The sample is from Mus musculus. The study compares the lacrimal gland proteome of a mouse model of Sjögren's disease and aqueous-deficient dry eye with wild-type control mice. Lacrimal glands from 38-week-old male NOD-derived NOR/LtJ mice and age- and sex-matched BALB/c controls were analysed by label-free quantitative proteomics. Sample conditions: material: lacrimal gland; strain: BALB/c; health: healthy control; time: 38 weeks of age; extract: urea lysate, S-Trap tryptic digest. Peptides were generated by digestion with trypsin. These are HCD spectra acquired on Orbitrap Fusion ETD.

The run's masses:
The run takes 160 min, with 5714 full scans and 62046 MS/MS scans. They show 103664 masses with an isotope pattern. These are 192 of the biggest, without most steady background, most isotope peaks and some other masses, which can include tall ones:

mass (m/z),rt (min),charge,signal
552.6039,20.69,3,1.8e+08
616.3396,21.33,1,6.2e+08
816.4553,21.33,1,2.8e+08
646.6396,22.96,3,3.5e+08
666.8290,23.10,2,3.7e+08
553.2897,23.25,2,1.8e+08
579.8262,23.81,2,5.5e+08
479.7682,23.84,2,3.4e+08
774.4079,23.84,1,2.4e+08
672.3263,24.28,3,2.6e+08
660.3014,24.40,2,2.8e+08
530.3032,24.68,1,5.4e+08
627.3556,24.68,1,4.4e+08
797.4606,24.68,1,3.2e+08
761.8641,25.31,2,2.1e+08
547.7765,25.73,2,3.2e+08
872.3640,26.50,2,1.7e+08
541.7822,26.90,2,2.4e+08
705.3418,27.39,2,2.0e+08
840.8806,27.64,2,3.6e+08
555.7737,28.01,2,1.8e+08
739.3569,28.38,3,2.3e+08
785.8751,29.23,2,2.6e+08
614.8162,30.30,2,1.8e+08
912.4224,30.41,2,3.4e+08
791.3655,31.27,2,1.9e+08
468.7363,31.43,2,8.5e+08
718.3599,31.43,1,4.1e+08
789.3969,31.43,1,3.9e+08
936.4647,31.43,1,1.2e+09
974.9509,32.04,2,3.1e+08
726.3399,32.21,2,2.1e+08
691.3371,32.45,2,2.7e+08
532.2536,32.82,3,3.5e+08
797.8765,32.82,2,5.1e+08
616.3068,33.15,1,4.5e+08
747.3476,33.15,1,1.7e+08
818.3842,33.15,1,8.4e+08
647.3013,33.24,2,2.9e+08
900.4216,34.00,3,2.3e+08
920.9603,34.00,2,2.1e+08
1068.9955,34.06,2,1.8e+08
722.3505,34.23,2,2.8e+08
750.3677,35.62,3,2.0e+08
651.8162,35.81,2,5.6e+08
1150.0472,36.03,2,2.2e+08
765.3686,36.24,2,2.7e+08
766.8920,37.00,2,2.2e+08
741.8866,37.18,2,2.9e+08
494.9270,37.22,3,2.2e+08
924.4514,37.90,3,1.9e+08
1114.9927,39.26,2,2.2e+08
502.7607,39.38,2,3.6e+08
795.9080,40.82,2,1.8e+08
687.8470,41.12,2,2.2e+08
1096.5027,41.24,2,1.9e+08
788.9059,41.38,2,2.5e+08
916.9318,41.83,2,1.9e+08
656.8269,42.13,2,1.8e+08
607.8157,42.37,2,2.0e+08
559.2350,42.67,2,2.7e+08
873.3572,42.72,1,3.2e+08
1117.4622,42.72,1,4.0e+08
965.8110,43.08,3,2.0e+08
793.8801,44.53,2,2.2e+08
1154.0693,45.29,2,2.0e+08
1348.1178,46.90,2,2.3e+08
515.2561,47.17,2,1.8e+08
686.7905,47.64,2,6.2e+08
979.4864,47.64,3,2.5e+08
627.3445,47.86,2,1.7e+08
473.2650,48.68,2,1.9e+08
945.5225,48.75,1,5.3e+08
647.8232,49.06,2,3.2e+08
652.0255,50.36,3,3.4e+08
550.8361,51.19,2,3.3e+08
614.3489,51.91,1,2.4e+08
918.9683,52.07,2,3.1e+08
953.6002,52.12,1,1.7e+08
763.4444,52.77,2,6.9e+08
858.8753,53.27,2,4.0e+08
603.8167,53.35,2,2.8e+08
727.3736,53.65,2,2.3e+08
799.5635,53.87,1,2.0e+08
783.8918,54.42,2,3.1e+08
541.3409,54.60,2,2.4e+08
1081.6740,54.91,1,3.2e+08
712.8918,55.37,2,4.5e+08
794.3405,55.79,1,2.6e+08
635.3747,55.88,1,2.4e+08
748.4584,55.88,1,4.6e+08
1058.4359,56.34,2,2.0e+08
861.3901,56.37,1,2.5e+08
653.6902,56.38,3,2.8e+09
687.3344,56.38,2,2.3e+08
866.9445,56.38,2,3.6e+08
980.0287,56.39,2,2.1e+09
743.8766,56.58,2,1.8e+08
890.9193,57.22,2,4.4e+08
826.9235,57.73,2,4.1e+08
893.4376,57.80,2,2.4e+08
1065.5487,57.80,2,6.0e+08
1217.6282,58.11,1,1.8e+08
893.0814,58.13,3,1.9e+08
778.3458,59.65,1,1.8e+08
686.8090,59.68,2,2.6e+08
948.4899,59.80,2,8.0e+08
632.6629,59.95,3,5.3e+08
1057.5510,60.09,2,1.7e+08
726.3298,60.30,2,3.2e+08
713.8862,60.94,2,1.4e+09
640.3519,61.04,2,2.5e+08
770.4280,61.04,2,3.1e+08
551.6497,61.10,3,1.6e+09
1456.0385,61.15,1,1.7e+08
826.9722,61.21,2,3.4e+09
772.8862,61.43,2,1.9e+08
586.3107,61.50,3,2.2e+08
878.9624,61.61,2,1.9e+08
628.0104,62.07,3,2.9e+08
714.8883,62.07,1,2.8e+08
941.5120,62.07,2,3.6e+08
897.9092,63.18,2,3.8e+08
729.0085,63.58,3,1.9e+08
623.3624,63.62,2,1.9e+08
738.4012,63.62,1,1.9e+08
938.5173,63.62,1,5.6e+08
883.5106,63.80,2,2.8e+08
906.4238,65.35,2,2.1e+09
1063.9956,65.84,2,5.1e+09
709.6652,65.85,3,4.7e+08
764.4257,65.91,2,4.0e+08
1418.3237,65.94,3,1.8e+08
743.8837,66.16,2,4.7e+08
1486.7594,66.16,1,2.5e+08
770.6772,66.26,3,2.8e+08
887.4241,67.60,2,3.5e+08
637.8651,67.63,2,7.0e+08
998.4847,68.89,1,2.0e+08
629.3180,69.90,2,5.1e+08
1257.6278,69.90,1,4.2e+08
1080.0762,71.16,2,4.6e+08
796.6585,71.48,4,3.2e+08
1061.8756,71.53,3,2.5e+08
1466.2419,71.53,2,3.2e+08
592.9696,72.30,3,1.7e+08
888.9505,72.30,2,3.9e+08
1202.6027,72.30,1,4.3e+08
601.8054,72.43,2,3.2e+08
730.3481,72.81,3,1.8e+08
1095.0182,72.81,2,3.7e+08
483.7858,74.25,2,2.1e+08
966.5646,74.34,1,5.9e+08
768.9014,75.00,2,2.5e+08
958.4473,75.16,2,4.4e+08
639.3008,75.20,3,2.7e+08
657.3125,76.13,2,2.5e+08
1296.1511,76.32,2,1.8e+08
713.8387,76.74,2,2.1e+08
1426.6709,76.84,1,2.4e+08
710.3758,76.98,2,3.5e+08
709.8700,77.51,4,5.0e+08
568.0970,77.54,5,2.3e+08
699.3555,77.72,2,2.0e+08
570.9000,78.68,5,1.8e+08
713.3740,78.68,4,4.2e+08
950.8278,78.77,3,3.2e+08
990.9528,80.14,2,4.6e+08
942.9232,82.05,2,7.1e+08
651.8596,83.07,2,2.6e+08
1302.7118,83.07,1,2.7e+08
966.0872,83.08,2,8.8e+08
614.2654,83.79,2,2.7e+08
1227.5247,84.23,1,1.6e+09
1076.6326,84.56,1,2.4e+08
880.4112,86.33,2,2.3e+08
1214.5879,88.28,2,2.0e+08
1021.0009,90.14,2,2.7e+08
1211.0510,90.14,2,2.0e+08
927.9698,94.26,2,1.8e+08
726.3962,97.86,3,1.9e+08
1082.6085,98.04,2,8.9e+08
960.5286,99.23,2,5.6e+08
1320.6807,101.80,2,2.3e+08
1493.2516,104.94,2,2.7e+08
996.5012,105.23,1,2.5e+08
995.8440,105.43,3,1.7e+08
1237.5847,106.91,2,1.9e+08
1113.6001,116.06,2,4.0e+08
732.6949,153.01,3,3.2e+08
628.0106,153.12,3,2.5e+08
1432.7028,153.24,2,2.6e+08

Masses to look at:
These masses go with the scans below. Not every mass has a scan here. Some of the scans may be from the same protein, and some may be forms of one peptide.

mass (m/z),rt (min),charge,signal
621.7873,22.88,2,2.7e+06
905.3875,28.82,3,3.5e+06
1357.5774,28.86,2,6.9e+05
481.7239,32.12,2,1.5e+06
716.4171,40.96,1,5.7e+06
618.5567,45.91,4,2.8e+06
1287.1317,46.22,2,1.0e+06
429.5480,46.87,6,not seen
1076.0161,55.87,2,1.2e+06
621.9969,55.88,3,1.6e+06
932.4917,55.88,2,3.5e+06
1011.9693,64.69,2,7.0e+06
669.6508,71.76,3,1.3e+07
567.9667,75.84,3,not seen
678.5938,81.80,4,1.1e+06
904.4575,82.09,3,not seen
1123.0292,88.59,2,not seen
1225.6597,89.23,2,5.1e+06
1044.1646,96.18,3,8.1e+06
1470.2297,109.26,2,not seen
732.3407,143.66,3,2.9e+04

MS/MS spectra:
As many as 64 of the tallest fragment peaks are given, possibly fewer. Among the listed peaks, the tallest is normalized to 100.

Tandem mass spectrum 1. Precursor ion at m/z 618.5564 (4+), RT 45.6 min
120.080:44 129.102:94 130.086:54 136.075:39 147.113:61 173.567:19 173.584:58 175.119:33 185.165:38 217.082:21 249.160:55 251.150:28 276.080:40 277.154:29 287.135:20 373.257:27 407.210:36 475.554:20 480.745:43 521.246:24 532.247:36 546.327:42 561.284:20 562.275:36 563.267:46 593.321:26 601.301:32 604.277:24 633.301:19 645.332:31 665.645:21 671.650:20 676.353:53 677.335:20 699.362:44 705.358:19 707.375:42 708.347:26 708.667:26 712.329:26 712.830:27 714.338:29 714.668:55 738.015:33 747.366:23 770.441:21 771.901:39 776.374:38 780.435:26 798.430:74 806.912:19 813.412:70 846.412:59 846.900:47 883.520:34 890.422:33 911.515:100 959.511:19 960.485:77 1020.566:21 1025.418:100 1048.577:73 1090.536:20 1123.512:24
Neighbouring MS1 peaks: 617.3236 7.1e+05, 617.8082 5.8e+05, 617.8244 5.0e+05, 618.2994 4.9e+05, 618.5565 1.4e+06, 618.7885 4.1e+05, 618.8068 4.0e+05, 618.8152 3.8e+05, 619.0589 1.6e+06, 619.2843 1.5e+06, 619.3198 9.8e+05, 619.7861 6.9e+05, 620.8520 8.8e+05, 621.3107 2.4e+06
Top hit: SNRPLMVIHHLDEC[Methylthio]PHSQALK, confident, 99%
From: Anterior gradient protein 2 homolog (Agr2, O88312)
Interpreted peaks:
147.113,y1
546.327,y5
780.435,y7
712.329,y12 2+
705.358,y18 3+
699.362,b6
798.430,b7
911.515,b8
1048.577,b9
593.321,b10 2+
707.375,b12 2+
771.901,b13 2+
671.650,b17 3+
714.338,b18 3+
738.015,b19 3+
129.102,y1-H2O
130.086,y1-NH3
770.441,a7
883.520,a8
287.135,internal SQA
521.246,internal PHSQA
712.830,y12 2+ M+1
714.668,b18 3+ M+1

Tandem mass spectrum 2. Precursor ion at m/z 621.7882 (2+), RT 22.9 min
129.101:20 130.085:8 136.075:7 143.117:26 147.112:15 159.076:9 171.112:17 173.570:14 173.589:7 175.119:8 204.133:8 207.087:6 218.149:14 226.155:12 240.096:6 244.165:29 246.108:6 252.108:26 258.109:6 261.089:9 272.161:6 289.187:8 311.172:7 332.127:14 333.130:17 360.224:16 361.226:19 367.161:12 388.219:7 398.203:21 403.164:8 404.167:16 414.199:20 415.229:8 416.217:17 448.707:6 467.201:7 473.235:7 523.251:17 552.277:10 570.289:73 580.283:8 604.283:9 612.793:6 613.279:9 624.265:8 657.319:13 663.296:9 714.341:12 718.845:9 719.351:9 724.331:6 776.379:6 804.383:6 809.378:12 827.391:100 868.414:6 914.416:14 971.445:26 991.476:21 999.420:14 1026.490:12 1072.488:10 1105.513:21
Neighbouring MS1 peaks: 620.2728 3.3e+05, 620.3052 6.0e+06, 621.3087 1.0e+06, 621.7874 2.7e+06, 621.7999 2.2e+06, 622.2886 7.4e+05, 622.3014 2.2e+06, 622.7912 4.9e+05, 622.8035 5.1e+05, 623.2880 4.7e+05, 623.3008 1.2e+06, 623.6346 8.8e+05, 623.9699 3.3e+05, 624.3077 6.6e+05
Top hit: HNSQLC[Methylthio]VGNPK, confident, 99%
From: Chymase (Cma1, P21844)
Interpreted peaks:
147.112,y1
244.165,y2
415.229,y4
663.296,y6
776.379,y7
991.476,y9
1105.513,y10
252.108,b2
467.201,b4
580.283,b5
999.420,b9
129.101,y1-H2O
130.085,y1-NH3
226.155,y2-H2O
398.203,y4-NH3
613.279,parent-NH3 2+

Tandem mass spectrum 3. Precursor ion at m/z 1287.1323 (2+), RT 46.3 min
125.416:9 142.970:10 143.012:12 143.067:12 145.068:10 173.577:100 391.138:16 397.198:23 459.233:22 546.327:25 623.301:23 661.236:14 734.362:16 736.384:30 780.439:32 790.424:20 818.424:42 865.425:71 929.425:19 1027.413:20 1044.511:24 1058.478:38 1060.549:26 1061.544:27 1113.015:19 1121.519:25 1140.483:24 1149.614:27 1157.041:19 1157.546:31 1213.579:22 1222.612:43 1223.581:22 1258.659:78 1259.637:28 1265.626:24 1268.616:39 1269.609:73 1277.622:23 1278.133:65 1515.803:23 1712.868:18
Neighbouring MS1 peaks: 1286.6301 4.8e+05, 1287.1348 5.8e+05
Top hit: TSNRPLMVIHHLDEC[Methylthio]PHSQALK as its M+1 isotope, probable, 90%
From: Anterior gradient protein 2 homolog (Agr2, O88312)
Interpreted peaks:
546.327,y5
780.439,y7
929.425,y8
1058.478,y9
459.233,b4
1149.614,b10
1121.519,b19 2+
1157.041,b20 2+
1213.579,b21 2+
1113.015,b19-NH3 2+
1277.622,parent-H2O 2+
1278.133,parent-NH3 2+
1157.546,b20 2+ M+1

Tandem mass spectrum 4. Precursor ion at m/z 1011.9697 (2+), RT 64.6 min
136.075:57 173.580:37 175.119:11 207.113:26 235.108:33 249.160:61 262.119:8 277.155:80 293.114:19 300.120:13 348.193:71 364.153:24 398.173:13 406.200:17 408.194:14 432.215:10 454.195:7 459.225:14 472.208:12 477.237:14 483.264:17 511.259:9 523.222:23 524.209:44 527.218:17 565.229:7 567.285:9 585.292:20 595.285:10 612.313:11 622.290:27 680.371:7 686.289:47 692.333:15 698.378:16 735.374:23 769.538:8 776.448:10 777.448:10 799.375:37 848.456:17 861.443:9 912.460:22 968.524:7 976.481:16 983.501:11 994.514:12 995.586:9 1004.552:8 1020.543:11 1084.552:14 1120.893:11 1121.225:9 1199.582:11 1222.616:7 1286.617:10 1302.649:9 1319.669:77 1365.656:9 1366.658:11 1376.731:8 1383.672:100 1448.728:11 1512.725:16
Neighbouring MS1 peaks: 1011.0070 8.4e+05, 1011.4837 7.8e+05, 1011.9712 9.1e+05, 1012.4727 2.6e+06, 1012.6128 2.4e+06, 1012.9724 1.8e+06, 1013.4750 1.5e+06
Top hit: LYAYEPSDTALLYDNM[Oxidation]K, confident, 99%
From: Anterior gradient protein 2 homolog (Agr2, O88312)
Interpreted peaks:
408.194,y3
523.222,y4
686.289,y5
799.375,y6
912.460,y7
983.501,y8
1084.552,y9
1199.582,y10
1286.617,y11
1383.672,y12
692.333,y12 2+
1512.725,y13
277.155,b2
348.193,b3
511.259,b4
459.225,y4-CH4SO
735.374,y6-CH4SO
848.456,y7-CH4SO
1020.543,y9-CH4SO
1222.616,y11-CH4SO
1365.656,y12-H2O
1366.658,y12-NH3
622.290,b5-H2O
1319.669,b12-H2O
249.160,a2
483.264,a4
300.120,internal PSD
364.153,internal AYE
398.173,internal YAY
472.208,internal PSDTA
527.218,internal YAYE
585.292,internal PSDTAL
136.075,immonium Y

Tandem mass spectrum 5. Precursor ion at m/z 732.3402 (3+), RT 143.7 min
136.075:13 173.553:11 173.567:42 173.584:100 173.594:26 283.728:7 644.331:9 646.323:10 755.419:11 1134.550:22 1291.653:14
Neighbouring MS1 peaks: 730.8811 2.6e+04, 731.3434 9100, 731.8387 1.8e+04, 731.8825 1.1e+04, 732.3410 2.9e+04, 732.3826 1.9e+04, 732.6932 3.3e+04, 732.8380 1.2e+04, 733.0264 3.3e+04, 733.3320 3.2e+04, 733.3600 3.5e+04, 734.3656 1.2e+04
Top hit: EESGASASTSPSEKTTPSPTDK as its M+1 isotope, possible, 60%; alternatively another sequence or form, possible, 40%
From: OTU domain-containing protein 7A (Otud7a, Q8R554), if the peptide is right
Interpreted peaks:
644.331,y6
173.584,y3-NH3 2+

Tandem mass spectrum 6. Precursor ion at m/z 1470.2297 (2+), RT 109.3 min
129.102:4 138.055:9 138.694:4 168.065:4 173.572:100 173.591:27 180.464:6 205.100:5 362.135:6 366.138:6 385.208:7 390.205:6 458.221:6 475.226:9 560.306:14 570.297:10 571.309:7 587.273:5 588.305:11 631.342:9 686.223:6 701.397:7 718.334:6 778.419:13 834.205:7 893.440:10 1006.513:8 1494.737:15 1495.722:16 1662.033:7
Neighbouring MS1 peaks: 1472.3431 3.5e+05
Top hit: LLTMEINPDYAAITQQMLDFAGLQDK, probable, 90%
From: Catechol O-methyltransferase (Comt, O88587)
Interpreted peaks:
390.205,y3
560.306,y5
631.342,y6
778.419,y7
893.440,y8
1006.513,y9
1494.737,y13
588.305,b5
701.397,b6
129.102,y1-H2O
570.297,b5-H2O
475.226,internal LTME

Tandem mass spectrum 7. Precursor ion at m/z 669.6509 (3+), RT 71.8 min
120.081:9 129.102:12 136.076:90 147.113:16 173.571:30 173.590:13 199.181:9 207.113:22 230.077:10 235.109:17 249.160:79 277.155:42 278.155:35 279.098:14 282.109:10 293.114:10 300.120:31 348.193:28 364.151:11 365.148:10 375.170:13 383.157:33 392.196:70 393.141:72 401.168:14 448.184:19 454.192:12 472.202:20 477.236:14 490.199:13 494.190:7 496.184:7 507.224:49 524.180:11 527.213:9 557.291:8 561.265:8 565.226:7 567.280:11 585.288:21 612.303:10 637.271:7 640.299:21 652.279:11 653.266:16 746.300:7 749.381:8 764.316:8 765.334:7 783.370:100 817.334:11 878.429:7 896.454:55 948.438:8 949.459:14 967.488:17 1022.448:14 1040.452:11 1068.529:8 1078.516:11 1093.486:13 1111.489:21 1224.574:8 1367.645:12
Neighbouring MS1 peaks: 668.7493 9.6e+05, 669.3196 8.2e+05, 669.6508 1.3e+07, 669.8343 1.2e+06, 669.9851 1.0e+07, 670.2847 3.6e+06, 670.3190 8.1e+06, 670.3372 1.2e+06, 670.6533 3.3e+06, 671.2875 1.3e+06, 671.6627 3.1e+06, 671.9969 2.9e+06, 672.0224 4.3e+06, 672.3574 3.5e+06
Against scan 4, the neutral mass is about 15.99 Da lighter. The peaks in common include scan 4's b2 and b3. Shifted by that mass: that scan's y3 to 392.196, y4 to 507.224, y6 to 783.370, y7 to 896.454, y8 to 967.488.
Top hit: LYAYEPSDTALLYDNMK, confident, 99%
From: Anterior gradient protein 2 homolog (Agr2, O88312)
Interpreted peaks:
147.113,y1
278.155,y2
392.196,y3
507.224,y4
783.370,y6
896.454,y7
967.488,y8
1068.529,y9
1367.645,y12
277.155,b2
348.193,b3
640.299,b5
1040.452,b9
1111.489,b10
1224.574,b11
129.102,y1-H2O
375.170,y3-NH3
490.199,y4-NH3
652.279,y5-H2O
653.266,y5-NH3
878.429,y7-H2O
1022.448,b9-H2O
1093.486,b10-H2O
249.160,a2
612.303,a5
207.113,internal YA-CO
230.077,internal DN
235.109,internal YA
279.098,internal YD
282.109,internal PSD-H2O
293.114,internal YE
300.120,internal PSD
364.151,internal AYE
393.141,internal YDN
401.168,internal PSDT
472.202,internal PSDTA
524.180,internal YDNM
527.213,internal YAYE
585.288,internal PSDTAL
136.076,immonium Y

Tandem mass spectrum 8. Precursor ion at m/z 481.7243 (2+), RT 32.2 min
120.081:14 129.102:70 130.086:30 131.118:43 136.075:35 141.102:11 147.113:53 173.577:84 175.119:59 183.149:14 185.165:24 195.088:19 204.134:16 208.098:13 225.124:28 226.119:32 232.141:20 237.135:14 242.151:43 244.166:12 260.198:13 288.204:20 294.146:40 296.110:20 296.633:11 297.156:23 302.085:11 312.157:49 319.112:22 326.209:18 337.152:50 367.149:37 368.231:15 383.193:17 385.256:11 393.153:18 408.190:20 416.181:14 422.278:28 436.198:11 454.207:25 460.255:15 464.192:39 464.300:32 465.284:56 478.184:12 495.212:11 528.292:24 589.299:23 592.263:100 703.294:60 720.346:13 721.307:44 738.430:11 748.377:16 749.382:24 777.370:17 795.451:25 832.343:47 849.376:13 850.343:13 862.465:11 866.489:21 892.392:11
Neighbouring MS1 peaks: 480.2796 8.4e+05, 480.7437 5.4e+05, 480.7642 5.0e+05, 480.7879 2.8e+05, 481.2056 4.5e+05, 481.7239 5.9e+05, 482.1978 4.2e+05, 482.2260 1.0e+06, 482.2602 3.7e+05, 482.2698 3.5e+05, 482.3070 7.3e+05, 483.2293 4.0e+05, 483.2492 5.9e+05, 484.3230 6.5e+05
Top hit: LQEPQAC[Methylthio]K, confident, 99%
From: Chymase (Cma1, P21844)
Interpreted peaks:
147.113,y1
296.110,y2
367.149,y3
495.212,y4
592.263,y5
296.633,y5 2+
721.307,y6
849.376,y7
242.151,b2
129.102,y1-H2O
130.086,y1-NH3
478.184,y4-NH3
703.294,y6-H2O
832.343,y7-NH3
416.181,y7-H2O 2+
225.124,b2-NH3
297.156,internal PQA

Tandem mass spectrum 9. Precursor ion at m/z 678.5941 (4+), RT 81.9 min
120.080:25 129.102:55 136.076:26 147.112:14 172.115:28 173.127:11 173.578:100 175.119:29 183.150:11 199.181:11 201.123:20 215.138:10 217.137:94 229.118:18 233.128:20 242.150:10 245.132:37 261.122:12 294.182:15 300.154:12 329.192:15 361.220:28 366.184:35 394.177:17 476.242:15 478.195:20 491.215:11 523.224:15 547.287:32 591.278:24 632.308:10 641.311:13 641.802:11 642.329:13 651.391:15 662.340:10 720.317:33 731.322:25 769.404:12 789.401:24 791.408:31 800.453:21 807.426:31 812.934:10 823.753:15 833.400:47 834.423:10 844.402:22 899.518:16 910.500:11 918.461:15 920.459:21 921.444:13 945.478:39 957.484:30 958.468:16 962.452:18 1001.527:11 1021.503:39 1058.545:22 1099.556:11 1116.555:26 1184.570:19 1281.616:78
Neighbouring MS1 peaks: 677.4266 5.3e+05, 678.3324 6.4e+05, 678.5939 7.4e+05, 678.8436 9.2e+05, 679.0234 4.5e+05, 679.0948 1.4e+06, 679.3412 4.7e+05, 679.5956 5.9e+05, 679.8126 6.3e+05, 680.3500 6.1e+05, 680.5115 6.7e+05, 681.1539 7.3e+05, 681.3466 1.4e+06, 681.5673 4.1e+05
Top hit: MLTPAFHYDILKPYTEIMADSVR, confident, 99%
From: Cytochrome P450 4A12A (Cyp4a12a, Q91WL5)
Interpreted peaks:
175.119,y1
361.220,y3
476.242,y4
547.287,y5
791.408,y7
920.459,y8
1021.503,y9
1184.570,y10
1281.616,y11
641.311,y11 2+
957.484,y16 2+
1099.556,y18 2+
789.401,y20 3+
245.132,b2
632.308,y11-H2O 2+
217.137,a2
491.215,internal PYTE
120.080,immonium F
136.076,immonium Y

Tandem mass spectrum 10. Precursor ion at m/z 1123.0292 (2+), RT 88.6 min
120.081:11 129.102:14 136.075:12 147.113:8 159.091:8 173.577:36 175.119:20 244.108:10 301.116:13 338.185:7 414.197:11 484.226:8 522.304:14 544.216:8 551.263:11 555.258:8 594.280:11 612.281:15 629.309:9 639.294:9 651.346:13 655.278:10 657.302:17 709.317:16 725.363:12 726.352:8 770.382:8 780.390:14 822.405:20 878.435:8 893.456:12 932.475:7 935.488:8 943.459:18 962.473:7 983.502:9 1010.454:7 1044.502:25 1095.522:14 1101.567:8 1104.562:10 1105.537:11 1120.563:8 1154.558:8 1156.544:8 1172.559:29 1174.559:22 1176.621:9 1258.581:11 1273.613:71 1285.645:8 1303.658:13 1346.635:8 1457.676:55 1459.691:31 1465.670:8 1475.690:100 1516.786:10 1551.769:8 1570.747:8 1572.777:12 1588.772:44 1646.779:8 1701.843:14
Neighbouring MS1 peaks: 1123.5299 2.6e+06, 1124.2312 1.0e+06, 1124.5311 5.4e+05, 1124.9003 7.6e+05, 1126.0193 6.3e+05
Top hit: GWGDQLIW[Oxidation]TQTYEEALYR, probable, 90%
From: Anterior gradient protein 2 homolog (Agr2, O88312)
Interpreted peaks:
175.119,y1
338.185,y2
522.304,y4
651.346,y5
780.390,y6
943.459,y7
1044.502,y8
1172.559,y9
1273.613,y10
1475.690,y11
1588.772,y12
1701.843,y13
244.108,b2
544.216,b5
657.302,b6
770.382,b7
1465.670,b12
1154.558,y9-H2O
1457.676,y11-H2O
1570.747,y12-H2O
639.294,b6-H2O
629.309,a6
301.116,internal GDQ
414.197,internal GDQL
136.075,immonium Y
159.091,immonium W

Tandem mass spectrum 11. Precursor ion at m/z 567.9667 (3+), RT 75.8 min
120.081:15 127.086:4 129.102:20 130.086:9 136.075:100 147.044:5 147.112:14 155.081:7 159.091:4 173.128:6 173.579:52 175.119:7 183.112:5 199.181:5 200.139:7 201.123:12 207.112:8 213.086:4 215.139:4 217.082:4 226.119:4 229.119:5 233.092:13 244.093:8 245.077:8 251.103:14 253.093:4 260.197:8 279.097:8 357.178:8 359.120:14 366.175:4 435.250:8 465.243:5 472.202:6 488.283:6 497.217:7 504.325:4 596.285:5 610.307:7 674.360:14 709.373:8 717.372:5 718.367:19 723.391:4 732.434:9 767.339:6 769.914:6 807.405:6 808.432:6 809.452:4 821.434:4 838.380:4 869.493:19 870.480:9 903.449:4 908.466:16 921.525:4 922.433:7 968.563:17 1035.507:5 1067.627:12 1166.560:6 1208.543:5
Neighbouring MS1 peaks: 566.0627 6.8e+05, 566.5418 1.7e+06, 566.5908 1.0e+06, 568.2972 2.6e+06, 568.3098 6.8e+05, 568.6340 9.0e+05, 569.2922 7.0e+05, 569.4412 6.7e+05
Top hit: YDENLVVHDIMLLK, confident, 99%
From: Chymase (Cma1, P21844)
Interpreted peaks:
147.112,y1
260.197,y2
504.325,y4
732.434,y6
869.493,y7
435.250,y7 2+
968.563,y8
1067.627,y9
769.914,y13 2+
279.097,b2
129.102,y1-H2O
130.086,y1-NH3
251.103,a2
357.178,internal ENL
359.120,internal DEN
366.175,internal HDI
465.243,internal VHDI
472.202,internal DENL
497.217,internal HDIM
136.075,immonium Y

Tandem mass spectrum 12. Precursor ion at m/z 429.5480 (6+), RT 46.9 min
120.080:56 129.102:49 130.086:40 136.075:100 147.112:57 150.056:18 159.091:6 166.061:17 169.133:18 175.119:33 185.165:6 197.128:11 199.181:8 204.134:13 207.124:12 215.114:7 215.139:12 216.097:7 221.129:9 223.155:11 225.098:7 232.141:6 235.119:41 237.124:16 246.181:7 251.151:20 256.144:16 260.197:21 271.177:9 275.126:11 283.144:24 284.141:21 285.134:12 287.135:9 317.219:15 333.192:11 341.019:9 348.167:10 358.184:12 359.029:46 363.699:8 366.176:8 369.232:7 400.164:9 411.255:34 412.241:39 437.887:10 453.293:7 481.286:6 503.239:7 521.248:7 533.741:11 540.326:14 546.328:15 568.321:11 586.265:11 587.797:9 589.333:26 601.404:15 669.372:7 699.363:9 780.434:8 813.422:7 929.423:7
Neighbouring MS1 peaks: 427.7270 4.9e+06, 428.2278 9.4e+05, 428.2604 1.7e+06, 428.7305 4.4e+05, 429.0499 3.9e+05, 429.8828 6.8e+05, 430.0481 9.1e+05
Against scan 1, the neutral mass is about 101.05 Da heavier. Recurring here: scan 1's y1, y5 and y7.
Top hit: TSNRPLMVIHHLDEC[Methylthio]PHSQALK, probable, 90%
From: Anterior gradient protein 2 homolog (Agr2, O88312)
Interpreted peaks:
147.112,y1
260.197,y2
546.328,y5
780.434,y7
929.423,y8
669.372,b6
129.102,y1-H2O
130.086,y1-NH3
333.192,y6-H2O 2+
813.422,b14-H2O 2+

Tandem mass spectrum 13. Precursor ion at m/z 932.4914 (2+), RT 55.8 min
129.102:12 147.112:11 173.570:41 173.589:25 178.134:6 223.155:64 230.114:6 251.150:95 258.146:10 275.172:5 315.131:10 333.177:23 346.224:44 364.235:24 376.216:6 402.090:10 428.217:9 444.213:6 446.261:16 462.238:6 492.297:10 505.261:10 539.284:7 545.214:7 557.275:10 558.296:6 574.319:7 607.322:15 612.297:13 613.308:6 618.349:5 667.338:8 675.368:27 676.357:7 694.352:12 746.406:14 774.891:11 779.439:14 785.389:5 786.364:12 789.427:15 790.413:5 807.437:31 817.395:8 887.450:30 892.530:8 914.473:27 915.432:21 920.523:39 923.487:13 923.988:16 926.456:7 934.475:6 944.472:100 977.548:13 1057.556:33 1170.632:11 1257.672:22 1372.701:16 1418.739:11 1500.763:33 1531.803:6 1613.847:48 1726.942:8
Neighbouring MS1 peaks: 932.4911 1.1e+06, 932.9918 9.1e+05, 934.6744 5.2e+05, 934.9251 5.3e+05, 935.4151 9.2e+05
Top hit: HLIGADSLIGPDTQIGEK, confident, 99%
From: Translation initiation factor eIF2B subunit gamma (Eif2b3, B1AUN2)
Interpreted peaks:
147.112,y1
333.177,y3
446.261,y4
574.319,y5
675.368,y6
887.450,y8
944.472,y9
1057.556,y10
1170.632,y11
1257.672,y12
1372.701,y13
1500.763,y15
1613.847,y16
1726.942,y17
251.150,b2
364.235,b3
492.297,b5
607.322,b6
694.352,b7
807.437,b8
920.523,b9
977.548,b10
1418.739,b14
1531.803,b15
129.102,y1-H2O
258.146,y2-H2O
926.456,y9-H2O
346.224,b3-H2O
789.427,b8-H2O
223.155,a2
779.439,a8
892.530,a9
923.487,parent-H2O 2+
923.988,parent-NH3 2+
230.114,internal TQ
428.217,internal QIGE
612.297,internal PDTQIG

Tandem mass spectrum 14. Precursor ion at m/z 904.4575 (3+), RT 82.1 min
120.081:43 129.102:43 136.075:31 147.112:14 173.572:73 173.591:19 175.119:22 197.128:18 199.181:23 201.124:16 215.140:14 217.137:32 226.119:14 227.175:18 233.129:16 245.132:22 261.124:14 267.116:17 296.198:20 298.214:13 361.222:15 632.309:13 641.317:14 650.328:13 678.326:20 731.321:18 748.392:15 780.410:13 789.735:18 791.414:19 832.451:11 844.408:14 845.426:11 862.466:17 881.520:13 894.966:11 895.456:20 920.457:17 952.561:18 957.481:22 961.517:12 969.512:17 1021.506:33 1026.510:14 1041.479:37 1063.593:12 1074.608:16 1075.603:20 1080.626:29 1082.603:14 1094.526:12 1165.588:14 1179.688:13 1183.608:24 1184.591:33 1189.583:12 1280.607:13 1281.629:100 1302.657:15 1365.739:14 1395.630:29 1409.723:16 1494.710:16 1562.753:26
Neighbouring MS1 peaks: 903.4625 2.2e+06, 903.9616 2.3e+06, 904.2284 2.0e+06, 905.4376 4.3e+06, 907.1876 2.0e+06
Same neutral mass as scan 9, in a different charge state and at about the same time. Recurring here: that scan's y1, y3, y7, y8, y9, y11, y11 2+ and y16 2+.
Top hit: MLTPAFHYDILKPYTEIMADSVR, confident, 99%
From: Cytochrome P450 4A12A (Cyp4a12a, Q91WL5)
Interpreted peaks:
175.119,y1
361.222,y3
678.326,y6
791.414,y7
920.457,y8
1021.506,y9
1281.629,y11
641.317,y11 2+
1409.723,y12
957.481,y16 2+
1183.608,y20 2+
245.132,b2
1189.583,b10
1302.657,b11
632.309,y11-H2O 2+
217.137,a2
731.321,internal PAFHYD
120.081,immonium F
136.075,immonium Y

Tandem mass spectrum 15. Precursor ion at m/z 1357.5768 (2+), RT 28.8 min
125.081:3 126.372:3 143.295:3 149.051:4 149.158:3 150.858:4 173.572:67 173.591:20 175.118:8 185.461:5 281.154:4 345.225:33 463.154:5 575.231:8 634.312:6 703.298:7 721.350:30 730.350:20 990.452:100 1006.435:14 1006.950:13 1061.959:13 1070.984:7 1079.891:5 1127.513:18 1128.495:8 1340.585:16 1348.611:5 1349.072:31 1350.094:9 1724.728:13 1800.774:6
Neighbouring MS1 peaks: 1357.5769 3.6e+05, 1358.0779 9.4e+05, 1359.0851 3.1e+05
Top hit: GAESTEQPDNSNQTQHPGDSSSDGLR, probable, 90%
From: Homocysteine-responsive endoplasmic reticulum-resident ubiquitin-like domain member 1 protein (Herpud1, Q9JJK5)
Interpreted peaks:
175.118,y1
345.225,y3
634.312,y6
721.350,y7
990.452,y10
1127.513,y11
1006.435,y19 2+
575.231,b6
703.298,b7
1724.728,b16
1061.959,y20-NH3 2+
1349.072,parent-NH3 2+

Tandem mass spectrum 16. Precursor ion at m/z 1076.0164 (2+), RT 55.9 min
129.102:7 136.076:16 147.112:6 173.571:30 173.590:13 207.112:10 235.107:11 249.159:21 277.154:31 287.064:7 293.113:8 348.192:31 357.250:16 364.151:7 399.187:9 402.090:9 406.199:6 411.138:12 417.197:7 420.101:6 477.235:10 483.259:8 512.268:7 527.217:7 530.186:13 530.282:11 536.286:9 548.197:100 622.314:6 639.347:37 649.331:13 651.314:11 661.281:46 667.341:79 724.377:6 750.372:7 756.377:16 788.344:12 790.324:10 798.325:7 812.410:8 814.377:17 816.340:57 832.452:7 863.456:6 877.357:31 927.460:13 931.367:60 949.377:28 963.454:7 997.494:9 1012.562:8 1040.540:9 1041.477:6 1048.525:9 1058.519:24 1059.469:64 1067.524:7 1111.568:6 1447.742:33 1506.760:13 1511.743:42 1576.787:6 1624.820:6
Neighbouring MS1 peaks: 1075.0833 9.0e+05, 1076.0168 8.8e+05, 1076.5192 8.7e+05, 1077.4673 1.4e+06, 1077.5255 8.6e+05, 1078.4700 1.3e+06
Against scan 4, this peptide measures about 128.09 Da heavier. Recurring here: that scan's b2 and b3. Shifted by that mass: that scan's y3 to 536.286 (y4 here), y4 to 651.314 (y5 here), y5 to 814.377 (y6 here), y6 to 927.460 (y7 here), y7 to 1040.540 (y8 here).
Top hit: LYAYEPSDTALLYDNM[Oxidation]KK, confident, 98%
From: Anterior gradient protein 2 homolog (Agr2, O88312)
Interpreted peaks:
147.112,y1
536.286,y4
651.314,y5
814.377,y6
927.460,y7
1040.540,y8
1511.743,y13
756.377,y13 2+
277.154,b2
348.192,b3
129.102,y1-H2O
1447.742,y13-CH4SO
724.377,y13-CH4SO 2+
1576.787,y14-CH4SO
249.159,a2
364.151,internal AYE
527.217,internal YAYE
136.076,immonium Y

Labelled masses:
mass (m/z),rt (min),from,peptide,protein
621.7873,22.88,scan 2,HNSQLC[Methylthio]VGNPK,Cma1
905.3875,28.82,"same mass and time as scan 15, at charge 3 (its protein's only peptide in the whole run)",GAESTEQPDNSNQTQHPGDSSSDGLR,Herpud1 (rests on one peptide)
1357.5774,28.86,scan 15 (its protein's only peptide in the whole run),GAESTEQPDNSNQTQHPGDSSSDGLR,Herpud1 (rests on one peptide)
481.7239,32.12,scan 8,LQEPQAC[Methylthio]K,Cma1
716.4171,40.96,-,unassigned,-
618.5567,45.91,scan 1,SNRPLMVIHHLDEC[Methylthio]PHSQALK,Agr2
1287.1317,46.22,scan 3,TSNRPLMVIHHLDEC[Methylthio]PHSQALK as its M+1 isotope,Agr2
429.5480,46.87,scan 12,TSNRPLMVIHHLDEC[Methylthio]PHSQALK,Agr2
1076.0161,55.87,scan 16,LYAYEPSDTALLYDNM[Oxidation]KK,Agr2
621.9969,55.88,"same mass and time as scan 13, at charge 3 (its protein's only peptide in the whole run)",HLIGADSLIGPDTQIGEK,Eif2b3 (rests on one peptide)
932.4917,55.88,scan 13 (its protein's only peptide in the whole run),HLIGADSLIGPDTQIGEK,Eif2b3 (rests on one peptide)
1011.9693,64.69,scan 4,LYAYEPSDTALLYDNM[Oxidation]K,Agr2
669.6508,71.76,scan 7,LYAYEPSDTALLYDNMK,Agr2
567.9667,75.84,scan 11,YDENLVVHDIMLLK,Cma1
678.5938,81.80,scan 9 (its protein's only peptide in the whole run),MLTPAFHYDILKPYTEIMADSVR,Cyp4a12a (rests on one peptide)
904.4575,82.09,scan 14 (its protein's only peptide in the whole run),MLTPAFHYDILKPYTEIMADSVR,Cyp4a12a (rests on one peptide)
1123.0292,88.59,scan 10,GWGDQLIW[Oxidation]TQTYEEALYR,Agr2
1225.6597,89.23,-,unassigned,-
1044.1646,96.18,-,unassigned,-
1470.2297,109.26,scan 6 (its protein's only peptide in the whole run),LLTMEINPDYAAITQQMLDFAGLQDK,Comt (rests on one peptide)
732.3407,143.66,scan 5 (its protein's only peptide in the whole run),EESGASASTSPSEKTTPSPTDK as its M+1 isotope (uncertain),"Otud7a, if the peptide is right (rests on one peptide)"

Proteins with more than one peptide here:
- Scans 1, 3, 4, 7, 10, 12 and 16: 5 peptides of Anterior gradient protein 2 homolog (Agr2, O88312). These scans cover residues 47-64, 67-88 and 149-166 of its 175 residues.
- Scans 2, 8 and 11: 3 peptides of Chymase (Cma1, P21844). These scans cover residues 102-115, 169-176 and 183-193 of its 247 residues.